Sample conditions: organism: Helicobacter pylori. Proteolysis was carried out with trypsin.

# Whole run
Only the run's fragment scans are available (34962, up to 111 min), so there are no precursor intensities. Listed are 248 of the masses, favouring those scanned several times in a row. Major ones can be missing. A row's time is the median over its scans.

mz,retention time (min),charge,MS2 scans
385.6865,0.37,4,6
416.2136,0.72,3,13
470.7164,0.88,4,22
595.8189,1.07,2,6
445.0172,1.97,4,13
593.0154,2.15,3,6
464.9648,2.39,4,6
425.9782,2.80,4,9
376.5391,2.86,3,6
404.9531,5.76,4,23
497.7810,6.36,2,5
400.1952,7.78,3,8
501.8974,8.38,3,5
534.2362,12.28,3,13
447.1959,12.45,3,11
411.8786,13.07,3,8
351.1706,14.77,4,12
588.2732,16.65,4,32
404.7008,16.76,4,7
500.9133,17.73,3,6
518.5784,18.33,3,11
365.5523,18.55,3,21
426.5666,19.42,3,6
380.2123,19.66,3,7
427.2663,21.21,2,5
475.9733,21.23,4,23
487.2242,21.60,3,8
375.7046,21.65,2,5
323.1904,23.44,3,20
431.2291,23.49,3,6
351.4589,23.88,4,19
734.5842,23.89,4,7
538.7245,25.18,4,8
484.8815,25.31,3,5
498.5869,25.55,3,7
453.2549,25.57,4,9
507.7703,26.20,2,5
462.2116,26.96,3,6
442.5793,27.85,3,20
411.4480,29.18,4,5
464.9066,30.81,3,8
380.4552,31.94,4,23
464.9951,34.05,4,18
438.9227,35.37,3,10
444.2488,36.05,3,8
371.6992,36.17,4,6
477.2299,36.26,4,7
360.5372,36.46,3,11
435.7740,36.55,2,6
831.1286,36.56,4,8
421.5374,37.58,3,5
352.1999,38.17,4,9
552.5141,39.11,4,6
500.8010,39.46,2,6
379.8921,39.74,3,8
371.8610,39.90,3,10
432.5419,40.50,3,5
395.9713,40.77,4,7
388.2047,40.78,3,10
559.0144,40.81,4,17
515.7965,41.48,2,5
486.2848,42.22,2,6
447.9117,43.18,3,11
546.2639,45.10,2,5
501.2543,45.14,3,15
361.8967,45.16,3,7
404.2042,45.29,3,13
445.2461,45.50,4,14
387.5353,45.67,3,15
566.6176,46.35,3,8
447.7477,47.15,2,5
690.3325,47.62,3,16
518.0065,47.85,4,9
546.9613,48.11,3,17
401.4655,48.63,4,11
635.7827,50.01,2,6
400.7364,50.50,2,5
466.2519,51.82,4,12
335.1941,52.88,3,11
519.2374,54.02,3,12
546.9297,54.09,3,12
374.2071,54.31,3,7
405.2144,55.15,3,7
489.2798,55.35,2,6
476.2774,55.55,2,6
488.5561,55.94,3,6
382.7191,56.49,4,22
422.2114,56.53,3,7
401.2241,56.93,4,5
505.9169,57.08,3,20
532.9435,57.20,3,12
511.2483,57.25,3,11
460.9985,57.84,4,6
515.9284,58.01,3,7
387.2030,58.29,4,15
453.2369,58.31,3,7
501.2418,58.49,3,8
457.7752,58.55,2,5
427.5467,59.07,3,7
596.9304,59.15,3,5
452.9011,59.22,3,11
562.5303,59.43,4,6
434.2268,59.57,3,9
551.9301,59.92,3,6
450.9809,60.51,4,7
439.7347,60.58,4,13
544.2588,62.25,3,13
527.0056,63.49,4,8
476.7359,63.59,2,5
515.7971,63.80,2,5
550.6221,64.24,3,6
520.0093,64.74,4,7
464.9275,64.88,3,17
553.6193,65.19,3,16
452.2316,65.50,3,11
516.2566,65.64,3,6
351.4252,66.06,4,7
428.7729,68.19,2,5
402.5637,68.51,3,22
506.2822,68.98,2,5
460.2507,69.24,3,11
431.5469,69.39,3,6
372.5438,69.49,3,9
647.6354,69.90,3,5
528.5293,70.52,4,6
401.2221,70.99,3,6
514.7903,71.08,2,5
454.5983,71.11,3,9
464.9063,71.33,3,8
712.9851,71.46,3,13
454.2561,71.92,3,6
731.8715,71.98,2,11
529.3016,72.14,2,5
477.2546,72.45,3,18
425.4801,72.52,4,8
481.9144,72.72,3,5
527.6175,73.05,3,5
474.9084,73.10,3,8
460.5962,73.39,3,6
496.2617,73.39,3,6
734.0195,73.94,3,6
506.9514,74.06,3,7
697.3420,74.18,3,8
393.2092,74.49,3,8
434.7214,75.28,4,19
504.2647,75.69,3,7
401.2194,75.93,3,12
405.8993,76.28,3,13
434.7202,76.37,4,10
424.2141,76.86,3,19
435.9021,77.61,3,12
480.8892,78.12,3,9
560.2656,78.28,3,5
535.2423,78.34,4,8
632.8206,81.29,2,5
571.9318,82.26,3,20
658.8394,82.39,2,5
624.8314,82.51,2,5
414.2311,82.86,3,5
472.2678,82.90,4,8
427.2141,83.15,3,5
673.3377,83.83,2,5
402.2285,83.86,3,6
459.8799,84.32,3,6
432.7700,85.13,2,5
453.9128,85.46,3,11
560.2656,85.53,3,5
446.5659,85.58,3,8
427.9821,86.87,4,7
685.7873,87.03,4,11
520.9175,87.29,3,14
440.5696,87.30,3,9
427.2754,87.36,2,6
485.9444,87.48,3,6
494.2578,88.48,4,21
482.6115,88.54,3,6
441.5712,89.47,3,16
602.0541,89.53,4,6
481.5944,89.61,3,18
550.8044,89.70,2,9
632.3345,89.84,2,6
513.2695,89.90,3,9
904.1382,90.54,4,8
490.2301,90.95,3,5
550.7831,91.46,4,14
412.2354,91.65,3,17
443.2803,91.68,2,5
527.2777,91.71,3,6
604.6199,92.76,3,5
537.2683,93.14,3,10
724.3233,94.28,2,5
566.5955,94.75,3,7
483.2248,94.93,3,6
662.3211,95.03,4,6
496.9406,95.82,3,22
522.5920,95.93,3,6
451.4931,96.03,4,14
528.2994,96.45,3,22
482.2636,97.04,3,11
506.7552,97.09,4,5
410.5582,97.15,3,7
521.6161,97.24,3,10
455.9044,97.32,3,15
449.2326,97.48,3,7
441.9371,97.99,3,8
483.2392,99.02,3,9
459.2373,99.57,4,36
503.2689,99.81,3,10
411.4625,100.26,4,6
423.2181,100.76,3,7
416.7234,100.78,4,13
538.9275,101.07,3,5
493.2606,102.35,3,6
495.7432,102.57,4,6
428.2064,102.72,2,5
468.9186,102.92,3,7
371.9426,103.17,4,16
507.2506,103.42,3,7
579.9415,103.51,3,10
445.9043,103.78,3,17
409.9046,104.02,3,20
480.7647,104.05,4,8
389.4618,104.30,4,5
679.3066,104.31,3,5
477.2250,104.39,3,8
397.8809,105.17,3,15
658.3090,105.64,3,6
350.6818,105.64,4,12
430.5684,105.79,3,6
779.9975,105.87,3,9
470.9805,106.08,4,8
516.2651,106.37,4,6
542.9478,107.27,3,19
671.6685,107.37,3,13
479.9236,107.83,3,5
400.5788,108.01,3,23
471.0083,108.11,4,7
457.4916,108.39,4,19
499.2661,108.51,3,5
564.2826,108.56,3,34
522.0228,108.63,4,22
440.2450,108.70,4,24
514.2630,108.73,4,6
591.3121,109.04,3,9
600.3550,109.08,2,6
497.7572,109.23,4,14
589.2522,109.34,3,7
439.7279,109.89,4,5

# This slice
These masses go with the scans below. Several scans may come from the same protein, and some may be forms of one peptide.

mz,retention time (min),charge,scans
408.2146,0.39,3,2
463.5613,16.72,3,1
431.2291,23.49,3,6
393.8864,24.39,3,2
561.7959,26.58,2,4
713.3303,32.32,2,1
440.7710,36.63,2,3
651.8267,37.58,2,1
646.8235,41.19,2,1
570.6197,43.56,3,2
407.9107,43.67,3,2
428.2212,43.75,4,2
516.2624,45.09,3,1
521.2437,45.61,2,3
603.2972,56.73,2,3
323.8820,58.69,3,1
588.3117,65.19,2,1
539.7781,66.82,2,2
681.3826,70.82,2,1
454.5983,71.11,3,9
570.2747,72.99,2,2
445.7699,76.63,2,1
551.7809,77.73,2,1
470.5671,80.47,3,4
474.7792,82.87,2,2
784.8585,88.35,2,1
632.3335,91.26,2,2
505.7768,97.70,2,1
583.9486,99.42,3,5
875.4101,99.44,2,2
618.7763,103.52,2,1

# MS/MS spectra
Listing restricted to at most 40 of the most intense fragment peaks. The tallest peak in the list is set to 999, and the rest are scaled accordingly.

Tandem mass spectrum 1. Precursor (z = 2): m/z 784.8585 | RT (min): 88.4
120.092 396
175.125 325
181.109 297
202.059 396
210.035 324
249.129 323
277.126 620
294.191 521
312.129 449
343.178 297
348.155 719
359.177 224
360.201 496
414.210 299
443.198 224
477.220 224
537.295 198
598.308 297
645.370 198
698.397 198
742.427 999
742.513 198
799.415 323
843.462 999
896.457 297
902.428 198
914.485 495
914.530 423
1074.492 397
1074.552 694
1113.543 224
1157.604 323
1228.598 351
Hits:
  FEAM[Oxidation]C[Carbamidomethyl]ATPTLANAR (90%)
Source protein: Ribonucleoside-diphosphate reductase subunit alpha (nrdA, Q9ZLF9)
Peak labels: [(343.178, "y3-NH3"), (348.155, "b3"), (360.201, "y3"), (414.210, "y4-NH3"), (645.370, "y6"), (742.427, "y7"), (843.462, "y8"), (1074.492, "b10-CH4SO"), (1074.552, "y10")]

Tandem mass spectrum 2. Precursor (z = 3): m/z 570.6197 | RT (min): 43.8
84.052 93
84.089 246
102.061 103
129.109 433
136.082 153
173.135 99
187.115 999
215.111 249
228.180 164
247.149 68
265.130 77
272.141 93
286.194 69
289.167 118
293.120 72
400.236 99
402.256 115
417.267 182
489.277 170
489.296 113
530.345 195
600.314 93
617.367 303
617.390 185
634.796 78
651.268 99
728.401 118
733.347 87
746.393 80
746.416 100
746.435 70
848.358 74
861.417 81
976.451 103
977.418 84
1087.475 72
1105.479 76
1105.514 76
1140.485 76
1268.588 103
Hits:
  DVVKYEDDESLNRK (90%)
Source protein: Peptide methionine sulfoxide reductase MsrA/MsrB (msrAB, O25011)
Peak labels: [(400.236, "y3-NH3"), (530.345, "y4"), (617.367, "y5"), (634.796, "y10++"), (728.401, "y6-H2O"), (746.416, "y6"), (976.451, "y8"), (1105.514, "y9"), (1268.588, "y10")]

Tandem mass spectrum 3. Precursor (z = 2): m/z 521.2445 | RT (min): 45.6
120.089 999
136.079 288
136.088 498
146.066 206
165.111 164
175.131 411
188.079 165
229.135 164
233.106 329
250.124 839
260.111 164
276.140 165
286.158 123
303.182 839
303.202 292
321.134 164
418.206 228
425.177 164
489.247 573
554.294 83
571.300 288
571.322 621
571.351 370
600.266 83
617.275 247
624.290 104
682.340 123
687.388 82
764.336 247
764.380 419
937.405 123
Hits:
  NYFQAN[Deamidated]GAR (99%)
Source protein: CAG pathogenicity island protein 12 (cagT, Q9ZLU5)
Peak labels: [(136.079, "Y immonium"), (229.135, "y2-NH3"), (250.124, "a2"), (260.111, "b2-H2O"), (286.158, "y3-NH3"), (303.182, "y3"), (418.206, "y4"), (425.177, "b3"), (489.247, "y5"), (600.266, "y6-NH3"), (624.290, "b5"), (764.380, "y7")]

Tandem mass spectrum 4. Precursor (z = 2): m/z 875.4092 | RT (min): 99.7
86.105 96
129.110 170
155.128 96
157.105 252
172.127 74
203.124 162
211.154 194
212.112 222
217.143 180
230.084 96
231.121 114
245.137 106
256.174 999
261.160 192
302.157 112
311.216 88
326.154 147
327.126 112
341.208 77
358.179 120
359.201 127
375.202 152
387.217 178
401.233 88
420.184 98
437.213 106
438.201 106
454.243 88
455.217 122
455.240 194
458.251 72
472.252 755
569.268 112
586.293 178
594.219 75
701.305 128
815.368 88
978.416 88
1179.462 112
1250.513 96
Hits:
  GVVMIASNYNDNPNNK (90%)
Source protein: CAG pathogenicity island protein 12 (cagT, Q9ZLU5)
Peak labels: [(261.160, "y2"), (358.179, "y3-NH3"), (375.202, "y3"), (454.243, "y4-H2O"), (455.217, "y4-NH3"), (472.252, "y4"), (569.268, "y5-NH3"), (586.293, "y5"), (815.368, "y7"), (978.416, "y8")]

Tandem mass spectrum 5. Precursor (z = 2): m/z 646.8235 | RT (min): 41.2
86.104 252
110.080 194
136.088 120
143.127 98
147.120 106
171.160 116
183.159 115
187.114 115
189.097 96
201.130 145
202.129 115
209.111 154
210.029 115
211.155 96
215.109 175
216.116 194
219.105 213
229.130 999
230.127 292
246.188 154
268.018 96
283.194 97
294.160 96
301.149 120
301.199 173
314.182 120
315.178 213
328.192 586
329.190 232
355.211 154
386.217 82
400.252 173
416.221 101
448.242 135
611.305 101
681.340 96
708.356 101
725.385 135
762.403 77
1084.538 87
Hits: not identified

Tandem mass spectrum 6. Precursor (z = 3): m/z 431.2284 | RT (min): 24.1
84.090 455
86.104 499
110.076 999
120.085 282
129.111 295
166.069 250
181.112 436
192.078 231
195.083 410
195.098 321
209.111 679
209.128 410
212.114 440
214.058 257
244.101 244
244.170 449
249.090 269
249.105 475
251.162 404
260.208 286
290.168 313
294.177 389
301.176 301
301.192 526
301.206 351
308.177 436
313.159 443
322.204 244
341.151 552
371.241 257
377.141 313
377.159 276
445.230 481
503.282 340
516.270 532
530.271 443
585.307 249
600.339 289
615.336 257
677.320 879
Hits:
  AHLGHVFNDGPK (90%)
Source protein: Peptide methionine sulfoxide reductase MsrA/MsrB (msrAB, O25011)
Peak labels: [(120.085, "F immonium"), (181.112, "a2"), (244.170, "y2"), (301.192, "y3"), (308.177, "b6++"), (516.270, "b5"), (530.271, "y5"), (615.336, "b6"), (677.320, "y6")]

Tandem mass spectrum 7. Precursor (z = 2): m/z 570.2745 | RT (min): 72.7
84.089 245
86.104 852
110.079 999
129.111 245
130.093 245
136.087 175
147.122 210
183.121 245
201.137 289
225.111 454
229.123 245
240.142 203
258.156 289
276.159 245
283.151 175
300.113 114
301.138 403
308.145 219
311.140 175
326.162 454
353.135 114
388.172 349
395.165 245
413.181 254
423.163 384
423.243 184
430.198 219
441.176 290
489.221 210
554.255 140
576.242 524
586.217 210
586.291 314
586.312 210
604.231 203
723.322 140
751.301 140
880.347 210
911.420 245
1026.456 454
Hits:
  IDTSHYFEK (90%)
Source protein: DUF1882 domain-containing protein (DB721_00815, A0A1A9H603)
Peak labels: [(276.159, "y2"), (554.255, "b5"), (586.291, "y4"), (911.420, "y7"), (1026.456, "y8")]

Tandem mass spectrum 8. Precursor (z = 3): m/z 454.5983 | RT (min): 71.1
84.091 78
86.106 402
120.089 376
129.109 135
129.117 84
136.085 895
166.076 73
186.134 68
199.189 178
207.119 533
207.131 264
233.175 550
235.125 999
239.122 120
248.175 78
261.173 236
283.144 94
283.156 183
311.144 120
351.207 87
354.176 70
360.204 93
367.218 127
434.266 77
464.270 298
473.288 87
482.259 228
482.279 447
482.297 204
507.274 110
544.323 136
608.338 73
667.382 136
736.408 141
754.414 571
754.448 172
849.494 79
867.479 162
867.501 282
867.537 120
Hits:
  AYFLISGKPHTK (90%)
Source protein: Ni/Fe-hydrogenase, b-type cytochrome subunit (cybH, A0AB37V0Z9)
Peak labels: [(354.176, "a3"), (482.279, "y9-NH3++"), (608.338, "b5"), (667.382, "y6"), (736.408, "y7-H2O"), (754.414, "y7"), (849.494, "y8-H2O"), (867.501, "y8")]

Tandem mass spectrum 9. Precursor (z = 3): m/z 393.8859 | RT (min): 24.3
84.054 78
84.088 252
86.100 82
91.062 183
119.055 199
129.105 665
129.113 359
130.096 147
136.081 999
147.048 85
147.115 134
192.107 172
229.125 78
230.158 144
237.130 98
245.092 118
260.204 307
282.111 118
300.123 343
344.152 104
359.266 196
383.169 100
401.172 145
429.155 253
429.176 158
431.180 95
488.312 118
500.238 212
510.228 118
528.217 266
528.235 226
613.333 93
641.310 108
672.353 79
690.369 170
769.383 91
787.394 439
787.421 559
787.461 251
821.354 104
Hits:
  YTKPSDEVLK (99%)
Source protein: Peptide methionine sulfoxide reductase MsrA/MsrB (msrAB, O25011)
Peak labels: [(147.115, "y1"), (359.266, "y3"), (488.312, "y4"), (672.353, "y6-H2O"), (690.369, "y6"), (787.421, "y7"), (821.354, "b7")]

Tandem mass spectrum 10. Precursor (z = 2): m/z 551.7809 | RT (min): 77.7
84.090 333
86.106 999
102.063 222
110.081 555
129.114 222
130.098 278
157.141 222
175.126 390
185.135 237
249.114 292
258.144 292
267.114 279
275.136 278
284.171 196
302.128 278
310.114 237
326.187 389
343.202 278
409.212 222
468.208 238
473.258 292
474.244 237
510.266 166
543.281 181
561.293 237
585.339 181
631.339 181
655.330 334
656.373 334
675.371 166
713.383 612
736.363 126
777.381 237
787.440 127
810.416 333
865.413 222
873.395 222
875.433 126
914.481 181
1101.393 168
Hits:
  IDPGM[Oxidation]VMPAR (80%)
  IDPGMVM[Oxidation]PAR (10%)
Source protein: Flagellar hook protein FlgE (flgE, P50610)
Peak labels (first sequence): [(129.114, "R immonium"), (326.187, "y3-NH3"), (343.202, "y3"), (474.244, "y4"), (777.381, "y7")]

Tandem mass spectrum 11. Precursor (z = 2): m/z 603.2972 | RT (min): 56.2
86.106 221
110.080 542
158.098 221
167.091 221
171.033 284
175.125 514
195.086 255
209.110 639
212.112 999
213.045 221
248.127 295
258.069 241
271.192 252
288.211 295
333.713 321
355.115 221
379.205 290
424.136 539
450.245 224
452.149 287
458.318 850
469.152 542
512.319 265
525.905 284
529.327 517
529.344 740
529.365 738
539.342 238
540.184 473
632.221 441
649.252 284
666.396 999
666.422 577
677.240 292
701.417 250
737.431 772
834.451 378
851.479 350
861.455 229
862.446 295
Hits:
  C[Carbamidomethyl]N[Ammonia-loss]PNAHAGIIR (25%)
  C[Carbamidomethyl]NPN[Ammonia-loss]AHAGIIR (10%)
Source protein: Ribonucleoside-diphosphate reductase subunit alpha (nrdA, Q9ZLF9), if the peptide is right
Peak labels (first sequence): [(379.205, "int. HAGI"), (469.152, "b4"), (512.319, "y5-NH3"), (529.344, "y5"), (540.184, "b5"), (666.396, "y6"), (677.240, "b6"), (737.431, "y7"), (834.451, "y8-NH3"), (851.479, "y8")]

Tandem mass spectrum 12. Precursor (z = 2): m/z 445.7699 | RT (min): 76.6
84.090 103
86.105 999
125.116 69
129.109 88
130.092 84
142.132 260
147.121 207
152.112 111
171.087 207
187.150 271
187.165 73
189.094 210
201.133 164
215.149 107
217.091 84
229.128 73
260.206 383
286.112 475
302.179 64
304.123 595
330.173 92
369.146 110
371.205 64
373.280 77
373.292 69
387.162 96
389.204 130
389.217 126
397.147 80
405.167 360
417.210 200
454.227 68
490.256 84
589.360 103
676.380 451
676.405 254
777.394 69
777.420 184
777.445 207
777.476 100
Hits:
  LTSTDILK (90%)
Source protein: Ribonucleoside-diphosphate reductase subunit alpha (nrdA, Q9ZLF9)
Peak labels: [(373.280, "y3"), (389.217, "y7++"), (589.360, "y5"), (676.380, "y6"), (777.445, "y7")]

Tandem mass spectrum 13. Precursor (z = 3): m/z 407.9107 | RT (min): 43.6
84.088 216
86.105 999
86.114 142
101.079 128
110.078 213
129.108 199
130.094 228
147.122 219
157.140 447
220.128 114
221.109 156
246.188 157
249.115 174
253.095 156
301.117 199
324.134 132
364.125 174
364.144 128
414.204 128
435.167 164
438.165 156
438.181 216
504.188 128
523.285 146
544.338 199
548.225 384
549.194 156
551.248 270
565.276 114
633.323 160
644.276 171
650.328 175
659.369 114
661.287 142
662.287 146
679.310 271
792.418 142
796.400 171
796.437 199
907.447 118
Hits:
  ALIQHDANIVK (90%)
Source protein: Flagellar hook protein FlgE (flgE, P50610)
Peak labels: [(544.338, "y5"), (659.369, "y6"), (796.437, "y7"), (907.447, "y8-NH3")]

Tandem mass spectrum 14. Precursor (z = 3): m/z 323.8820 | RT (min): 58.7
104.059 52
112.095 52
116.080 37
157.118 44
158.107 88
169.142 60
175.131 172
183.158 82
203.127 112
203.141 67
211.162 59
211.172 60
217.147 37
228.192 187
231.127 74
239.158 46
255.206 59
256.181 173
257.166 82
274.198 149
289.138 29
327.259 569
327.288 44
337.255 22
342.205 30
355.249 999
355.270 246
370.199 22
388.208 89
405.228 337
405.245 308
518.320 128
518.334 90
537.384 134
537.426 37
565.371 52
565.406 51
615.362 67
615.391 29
Hits:
  RVVPIMVR (90%)
Source protein: Ribonucleoside-diphosphate reductase subunit alpha (nrdA, Q9ZLF9)
Peak labels: [(256.181, "b2"), (257.166, "y2-NH3"), (327.259, "a3"), (355.249, "b3"), (388.208, "y3-NH3"), (405.228, "y3"), (518.320, "y4"), (565.371, "b5"), (615.362, "y5")]

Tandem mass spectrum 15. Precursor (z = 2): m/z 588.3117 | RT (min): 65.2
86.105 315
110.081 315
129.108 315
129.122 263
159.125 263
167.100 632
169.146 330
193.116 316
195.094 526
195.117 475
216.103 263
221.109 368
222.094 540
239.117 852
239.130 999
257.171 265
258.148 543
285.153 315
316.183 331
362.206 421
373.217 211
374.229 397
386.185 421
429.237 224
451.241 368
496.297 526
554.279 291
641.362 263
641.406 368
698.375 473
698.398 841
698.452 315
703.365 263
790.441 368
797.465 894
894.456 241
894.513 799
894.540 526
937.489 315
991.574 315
Hits:
  THFSVELSQK (90%)
Source protein: Riboflavin synthase (ribE, A0AAE7DTT9)
Peak labels: [(221.109, "b2-H2O"), (239.117, "b2"), (258.148, "y2-NH3"), (362.206, "y3"), (386.185, "b3"), (554.279, "b5-H2O"), (790.441, "y7"), (937.489, "y8")]

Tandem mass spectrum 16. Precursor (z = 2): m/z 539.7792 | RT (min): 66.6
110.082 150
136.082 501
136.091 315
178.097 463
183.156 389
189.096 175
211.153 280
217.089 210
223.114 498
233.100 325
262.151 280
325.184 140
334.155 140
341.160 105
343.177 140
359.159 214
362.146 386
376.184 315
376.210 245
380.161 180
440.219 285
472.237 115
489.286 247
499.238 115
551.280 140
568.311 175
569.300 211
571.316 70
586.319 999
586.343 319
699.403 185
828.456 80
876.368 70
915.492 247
Hits:
  YSEIPLNDK (99%)
Source protein: CAG pathogenicity island protein 12 (cagT, Q9ZLU5)
Peak labels: [(359.159, "y3-NH3"), (376.184, "y3"), (440.219, "int. PLND"), (472.237, "y4-NH3"), (568.311, "y5-H2O"), (569.300, "y5-NH3"), (586.319, "y5"), (699.403, "y6"), (828.456, "y7"), (915.492, "y8")]

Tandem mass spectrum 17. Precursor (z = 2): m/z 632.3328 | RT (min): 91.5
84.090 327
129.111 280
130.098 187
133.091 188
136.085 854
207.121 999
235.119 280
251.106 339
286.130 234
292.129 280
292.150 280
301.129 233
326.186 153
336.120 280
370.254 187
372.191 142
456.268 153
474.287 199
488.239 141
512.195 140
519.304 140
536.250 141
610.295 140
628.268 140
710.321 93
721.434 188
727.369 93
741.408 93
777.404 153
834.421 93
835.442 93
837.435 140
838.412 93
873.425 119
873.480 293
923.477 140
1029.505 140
Hits: none found

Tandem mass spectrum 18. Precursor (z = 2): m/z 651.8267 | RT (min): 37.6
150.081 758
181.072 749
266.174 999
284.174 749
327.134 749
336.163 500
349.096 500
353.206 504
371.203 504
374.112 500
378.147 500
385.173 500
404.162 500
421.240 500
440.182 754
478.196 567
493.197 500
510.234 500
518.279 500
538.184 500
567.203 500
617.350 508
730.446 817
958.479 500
Hits:
  ESQNNLVFSHK (90%)
Source protein: mannose-1-phosphate guanylyltransferase (HG562_00220, A0AAE7TRU3)
Peak labels: [(284.174, "y2"), (327.134, "b3-H2O"), (371.203, "y3"), (518.279, "y4"), (617.350, "y5")]

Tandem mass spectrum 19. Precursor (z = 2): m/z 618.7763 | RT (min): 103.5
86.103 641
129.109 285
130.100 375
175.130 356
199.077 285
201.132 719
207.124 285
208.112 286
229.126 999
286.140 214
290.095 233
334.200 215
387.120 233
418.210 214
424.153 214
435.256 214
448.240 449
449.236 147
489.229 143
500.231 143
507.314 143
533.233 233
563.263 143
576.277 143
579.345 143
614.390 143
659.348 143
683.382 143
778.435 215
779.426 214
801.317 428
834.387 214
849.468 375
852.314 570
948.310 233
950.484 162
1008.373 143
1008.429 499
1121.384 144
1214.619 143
Hits:
  DLGVC[Carbamidomethyl]EDC[Carbamidomethyl]LR (90%)
Source protein: Carbamoyltransferase (BIZ48_02680, A0A1Q9JAL8)
Peak labels: [(286.140, "b3"), (448.240, "y3"), (563.263, "y4"), (1008.429, "y8")]

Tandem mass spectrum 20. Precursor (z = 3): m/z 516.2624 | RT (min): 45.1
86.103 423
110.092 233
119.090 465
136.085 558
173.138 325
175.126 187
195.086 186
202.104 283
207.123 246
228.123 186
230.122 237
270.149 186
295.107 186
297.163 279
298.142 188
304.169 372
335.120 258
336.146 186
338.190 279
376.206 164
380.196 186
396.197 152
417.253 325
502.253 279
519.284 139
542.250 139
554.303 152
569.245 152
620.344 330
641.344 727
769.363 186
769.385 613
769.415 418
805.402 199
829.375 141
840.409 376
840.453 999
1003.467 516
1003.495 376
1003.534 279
Hits:
  TQNSIYAQSHLER (90%)
Source protein: VirB8 family protein (EGV97_00410, A0A2A6UH95)
Peak labels: [(380.196, "int. HLE"), (417.253, "y3"), (502.253, "y8++"), (554.303, "y4"), (641.344, "y5"), (769.385, "y6"), (1003.495, "y8")]

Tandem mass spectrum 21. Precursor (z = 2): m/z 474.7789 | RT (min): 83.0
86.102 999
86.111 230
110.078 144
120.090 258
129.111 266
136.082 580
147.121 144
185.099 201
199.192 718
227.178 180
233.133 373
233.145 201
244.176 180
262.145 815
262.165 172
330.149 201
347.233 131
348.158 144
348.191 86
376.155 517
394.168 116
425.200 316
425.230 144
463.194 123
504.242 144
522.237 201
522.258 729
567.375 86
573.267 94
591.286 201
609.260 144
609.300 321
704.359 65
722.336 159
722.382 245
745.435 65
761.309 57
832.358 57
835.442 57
Hits:
  IIISPYDK (99%)
Source protein: Carbamoyltransferase (BIZ48_02680, A0A1Q9JAL8)
Peak labels: [(227.178, "b2"), (262.145, "y2"), (330.149, "int. SPY-H2O"), (348.158, "int. SPY"), (376.155, "int. PYD"), (425.200, "y3"), (504.242, "y4-H2O"), (522.258, "y4"), (591.286, "y5-H2O"), (609.300, "y5"), (704.359, "y6-H2O"), (722.382, "y6"), (835.442, "y7")]

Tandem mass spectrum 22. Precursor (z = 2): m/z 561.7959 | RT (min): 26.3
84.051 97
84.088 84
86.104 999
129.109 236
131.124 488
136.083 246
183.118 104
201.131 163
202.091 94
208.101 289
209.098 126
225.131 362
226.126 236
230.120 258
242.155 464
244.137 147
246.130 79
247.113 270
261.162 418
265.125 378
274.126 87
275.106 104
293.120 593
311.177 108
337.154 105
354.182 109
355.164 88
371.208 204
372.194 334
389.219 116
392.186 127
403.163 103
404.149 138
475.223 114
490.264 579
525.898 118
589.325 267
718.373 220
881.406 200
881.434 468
Hits:
  LQYEVTQNK (99%)
Source protein: Peptide methionine sulfoxide reductase MsrA/MsrB (msrAB, O25011)
Peak labels: [(372.194, "y3-NH3"), (389.219, "y3"), (490.264, "y4"), (589.325, "y5"), (718.373, "y6"), (881.434, "y7")]

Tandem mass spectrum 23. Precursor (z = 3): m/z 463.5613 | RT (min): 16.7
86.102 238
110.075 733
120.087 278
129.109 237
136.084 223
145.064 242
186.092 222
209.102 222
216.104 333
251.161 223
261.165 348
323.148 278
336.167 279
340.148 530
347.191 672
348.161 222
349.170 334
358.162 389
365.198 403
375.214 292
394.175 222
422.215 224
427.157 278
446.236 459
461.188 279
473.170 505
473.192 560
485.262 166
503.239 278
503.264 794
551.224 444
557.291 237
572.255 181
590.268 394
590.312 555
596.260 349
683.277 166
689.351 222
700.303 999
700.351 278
Hits:
  NLHGYDVSGANNK (90%)
Source protein: CAG pathogenicity island protein 12 (cagT, Q9ZLU5)
Peak labels: [(348.161, "b3-NH3"), (365.198, "b3"), (394.175, "y8-NH3++"), (422.215, "b4"), (446.236, "y4"), (503.264, "y5"), (572.255, "y11-H2O++"), (683.277, "b6-NH3"), (689.351, "y7"), (700.303, "b6")]

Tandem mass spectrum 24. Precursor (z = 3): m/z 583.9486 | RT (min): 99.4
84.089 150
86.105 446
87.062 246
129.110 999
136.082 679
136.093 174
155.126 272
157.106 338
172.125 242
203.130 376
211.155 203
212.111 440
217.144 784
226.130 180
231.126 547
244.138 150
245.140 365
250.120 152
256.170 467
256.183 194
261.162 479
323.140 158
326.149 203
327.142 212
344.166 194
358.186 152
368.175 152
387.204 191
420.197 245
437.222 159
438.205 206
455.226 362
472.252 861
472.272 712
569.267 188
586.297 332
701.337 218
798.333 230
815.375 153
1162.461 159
The same neutral mass as scan 4, at another charge and at about the same time. The peaks in common include that scan's y2, y4, y5 and y7.
Hits:
  GVVMIASNYNDNPNNK (90%)
Source protein: CAG pathogenicity island protein 12 (cagT, Q9ZLU5)
Peak labels: [(256.170, "b3"), (261.162, "y2"), (326.149, "int. NPN"), (387.204, "b4"), (455.226, "y4-NH3"), (472.252, "y4"), (569.267, "y5-NH3"), (586.297, "y5"), (701.337, "y6"), (798.333, "y7-NH3"), (815.375, "y7"), (1162.461, "y10-NH3")]

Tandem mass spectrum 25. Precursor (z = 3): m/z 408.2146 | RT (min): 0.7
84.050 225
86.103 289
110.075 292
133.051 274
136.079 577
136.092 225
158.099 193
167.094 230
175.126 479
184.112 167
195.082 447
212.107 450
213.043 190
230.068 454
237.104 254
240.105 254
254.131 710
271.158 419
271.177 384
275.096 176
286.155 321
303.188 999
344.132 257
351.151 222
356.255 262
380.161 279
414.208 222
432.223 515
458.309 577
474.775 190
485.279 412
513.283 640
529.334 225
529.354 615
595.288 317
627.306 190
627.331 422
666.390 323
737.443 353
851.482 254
Hits:
  C[Carbamidomethyl]NPNAHAGIIR (99%)
Source protein: Ribonucleoside-diphosphate reductase subunit alpha (nrdA, Q9ZLF9)
Peak labels: [(136.092, "y2-NH3++"), (271.177, "y2-NH3"), (344.132, "a3"), (458.309, "y4"), (474.775, "y9++"), (529.354, "y5"), (737.443, "y7"), (851.482, "y8")]

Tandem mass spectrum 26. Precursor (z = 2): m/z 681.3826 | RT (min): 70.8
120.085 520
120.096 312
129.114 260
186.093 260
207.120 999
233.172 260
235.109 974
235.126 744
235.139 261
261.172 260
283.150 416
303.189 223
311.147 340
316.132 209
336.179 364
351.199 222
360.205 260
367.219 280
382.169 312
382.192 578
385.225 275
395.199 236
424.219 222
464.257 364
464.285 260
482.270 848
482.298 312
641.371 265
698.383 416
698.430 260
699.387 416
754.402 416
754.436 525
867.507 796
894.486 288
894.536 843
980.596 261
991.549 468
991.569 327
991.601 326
Hits:
  AYFLISGKPHTK (90%)
Source protein: Ni/Fe-hydrogenase, b-type cytochrome subunit (cybH, A0AB37V0Z9)
Peak labels: [(235.109, "b2"), (382.169, "b3"), (385.225, "y3"), (464.257, "y4-H2O"), (482.270, "y4"), (867.507, "y8"), (980.596, "y9")]

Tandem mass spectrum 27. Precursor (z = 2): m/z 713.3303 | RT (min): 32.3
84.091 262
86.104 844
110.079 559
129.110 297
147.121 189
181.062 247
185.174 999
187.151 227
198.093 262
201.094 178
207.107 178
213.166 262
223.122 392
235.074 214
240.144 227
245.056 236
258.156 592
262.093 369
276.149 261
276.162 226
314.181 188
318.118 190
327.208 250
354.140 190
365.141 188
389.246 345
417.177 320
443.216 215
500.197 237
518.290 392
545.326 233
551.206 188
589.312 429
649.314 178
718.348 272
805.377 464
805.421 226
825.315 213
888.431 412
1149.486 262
Hits:
  IVNM[Oxidation]M[Oxidation]SEAEIEK (90%)
Source protein: Cytochrome c (RGC63_01290, A0AAW9KTH0)
Peak labels: [(213.166, "b2"), (276.162, "y2"), (327.208, "b3"), (389.246, "y3"), (518.290, "y4")]

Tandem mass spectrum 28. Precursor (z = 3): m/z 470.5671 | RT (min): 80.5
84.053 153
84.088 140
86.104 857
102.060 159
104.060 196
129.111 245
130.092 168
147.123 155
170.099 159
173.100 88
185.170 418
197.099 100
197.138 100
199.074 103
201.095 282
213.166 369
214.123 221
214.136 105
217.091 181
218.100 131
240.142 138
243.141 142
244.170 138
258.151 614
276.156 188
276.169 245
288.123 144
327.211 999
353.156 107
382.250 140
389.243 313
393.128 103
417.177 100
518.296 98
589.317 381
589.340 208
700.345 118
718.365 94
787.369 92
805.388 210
Hits:
  IVNMM[Oxidation]SEAEIEK (50%)
  IVNM[Oxidation]MSEAEIEK (35%)
Source protein: Cytochrome c (RGC63_01290, A0AAW9KTH0)
Peak labels (first sequence): [(276.156, "y2"), (389.243, "y3"), (589.317, "y5"), (700.345, "y6-H2O"), (718.365, "y6"), (787.369, "y7-H2O"), (805.388, "y7")]

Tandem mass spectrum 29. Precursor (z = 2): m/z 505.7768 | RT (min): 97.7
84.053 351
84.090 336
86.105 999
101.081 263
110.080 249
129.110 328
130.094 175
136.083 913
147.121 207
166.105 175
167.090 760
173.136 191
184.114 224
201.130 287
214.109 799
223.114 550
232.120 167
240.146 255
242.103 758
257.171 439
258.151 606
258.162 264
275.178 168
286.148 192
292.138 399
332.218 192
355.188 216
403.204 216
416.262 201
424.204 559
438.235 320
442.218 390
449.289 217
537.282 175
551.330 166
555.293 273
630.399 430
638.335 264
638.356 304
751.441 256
Hits:
  QMISLYQK (90%)
Source protein: UTP--glucose-1-phosphate uridylyltransferase (galU, A0A0K9MLR4)
Peak labels: [(438.235, "y3"), (442.218, "b4-H2O"), (555.293, "b5-H2O"), (638.356, "y5"), (751.441, "y6")]

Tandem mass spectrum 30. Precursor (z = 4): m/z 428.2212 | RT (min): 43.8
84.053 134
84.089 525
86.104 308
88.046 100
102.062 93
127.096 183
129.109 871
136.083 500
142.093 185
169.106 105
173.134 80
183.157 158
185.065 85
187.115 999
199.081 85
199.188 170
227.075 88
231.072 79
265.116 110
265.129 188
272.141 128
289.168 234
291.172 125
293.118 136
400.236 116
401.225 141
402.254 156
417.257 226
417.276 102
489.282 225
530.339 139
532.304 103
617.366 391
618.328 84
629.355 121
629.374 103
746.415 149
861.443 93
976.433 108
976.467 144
Same neutral mass as scan 2, at another charge and at about the same time. Shared peaks include scan 2's y4, y5, y6 and y8.
Hits:
  DVVKYEDDESLNRK (85%)
  DVVKYQDDESLNRK with an M+1 precursor (5%)
Source protein: Peptide methionine sulfoxide reductase MsrA/MsrB (msrAB, O25011)
Peak labels (first sequence): [(417.257, "y3"), (530.339, "y4"), (617.366, "y5"), (746.415, "y6"), (861.443, "y7"), (976.467, "y8")]

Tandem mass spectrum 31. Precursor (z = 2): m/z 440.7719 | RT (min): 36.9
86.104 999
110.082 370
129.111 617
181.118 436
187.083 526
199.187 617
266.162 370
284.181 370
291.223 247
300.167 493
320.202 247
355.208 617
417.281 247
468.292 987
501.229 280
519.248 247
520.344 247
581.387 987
Hits:
  DALLIAHK (90%)
Source protein: mannose-1-phosphate guanylyltransferase (HG562_00220, A0AAE7TRU3)
Peak labels: [(266.162, "y2-H2O"), (355.208, "y3"), (468.292, "y4"), (581.387, "y5")]

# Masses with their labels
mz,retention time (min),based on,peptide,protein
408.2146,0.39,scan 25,C[Carbamidomethyl]NPNAHAGIIR,nrdA
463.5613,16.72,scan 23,NLHGYDVSGANNK,cagT
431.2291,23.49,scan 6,AHLGHVFNDGPK,msrAB
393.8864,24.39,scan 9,YTKPSDEVLK,msrAB
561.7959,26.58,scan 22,LQYEVTQNK,msrAB
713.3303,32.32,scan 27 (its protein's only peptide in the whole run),IVNM[Oxidation]M[Oxidation]SEAEIEK,Cytochrome c (A0AAW9KTH0) (rests on one peptide)
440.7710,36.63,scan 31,DALLIAHK,mannose-1-phosphate guanylyltransferase (A0AAE7TRU3)
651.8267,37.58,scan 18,ESQNNLVFSHK,mannose-1-phosphate guanylyltransferase (A0AAE7TRU3)
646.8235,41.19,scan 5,unknown,-
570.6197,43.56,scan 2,DVVKYEDDESLNRK,msrAB
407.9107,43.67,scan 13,ALIQHDANIVK,flgE
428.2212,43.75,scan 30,DVVKYEDDESLNRK,msrAB
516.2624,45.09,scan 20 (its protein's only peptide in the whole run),TQNSIYAQSHLER,VirB8 family protein (A0A2A6UH95) (rests on one peptide)
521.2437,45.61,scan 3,NYFQAN[Deamidated]GAR,cagT
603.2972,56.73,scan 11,C[Carbamidomethyl]N[Ammonia-loss]PNAHAGIIR (only a guess),"nrdA, if the peptide is right"
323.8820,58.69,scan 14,RVVPIMVR,nrdA
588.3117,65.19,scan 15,THFSVELSQK,ribE
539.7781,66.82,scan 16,YSEIPLNDK,cagT
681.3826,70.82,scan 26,AYFLISGKPHTK,cybH
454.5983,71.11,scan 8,AYFLISGKPHTK,cybH
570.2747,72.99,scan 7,IDTSHYFEK,DUF1882 domain-containing protein (A0A1A9H603)
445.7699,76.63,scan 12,LTSTDILK,nrdA
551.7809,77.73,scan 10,IDPGM[Oxidation]VMPAR (site uncertain),flgE
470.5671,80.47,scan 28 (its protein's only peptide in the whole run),IVNMM[Oxidation]SEAEIEK (site uncertain),Cytochrome c (A0AAW9KTH0) (rests on one peptide)
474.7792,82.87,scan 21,IIISPYDK,Carbamoyltransferase (A0A1Q9JAL8)
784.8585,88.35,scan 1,FEAM[Oxidation]C[Carbamidomethyl]ATPTLANAR,nrdA
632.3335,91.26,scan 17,unknown,-
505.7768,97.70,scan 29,QMISLYQK,galU
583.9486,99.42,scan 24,GVVMIASNYNDNPNNK,cagT
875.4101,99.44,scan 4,GVVMIASNYNDNPNNK,cagT
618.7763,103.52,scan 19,DLGVC[Carbamidomethyl]EDC[Carbamidomethyl]LR,Carbamoyltransferase (A0A1Q9JAL8)

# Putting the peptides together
- Scans 1, 12, 14 and 25: 4 peptides of Ribonucleoside-diphosphate reductase subunit alpha (nrdA, Q9ZLF9). These scans cover residues 194-207, 411-421, 471-478 and 515-522 of its 788 residues. Scan 11 may belong here too.
- Scans 2, 6, 9, 22 and 30: 4 peptides of Peptide methionine sulfoxide reductase MsrA/MsrB (msrAB, O25011). These scans cover residues 201-210, 216-224, 275-288 and 299-310 of its 359 residues.
- Scans 3, 4, 16, 23 and 24: 4 peptides of CAG pathogenicity island protein 12 (cagT, Q9ZLU5). These scans cover residues 47-55, 107-115, 130-145 and 167-179 of its 280 residues.
- Scans 10 and 13: 2 peptides of Flagellar hook protein FlgE (flgE, P50610). These scans cover residues 170-179 and 385-395 of its 718 residues.
- Scans 18 and 31: 2 peptides of mannose-1-phosphate guanylyltransferase (HG562_00220, A0AAE7TRU3). These scans cover residues 296-306 and 323-330 of its 470 residues.
- Scans 19 and 21: 2 peptides of Carbamoyltransferase (BIZ48_02680, A0A1Q9JAL8). These scans cover residues 68-75 and 101-110 of its 750 residues.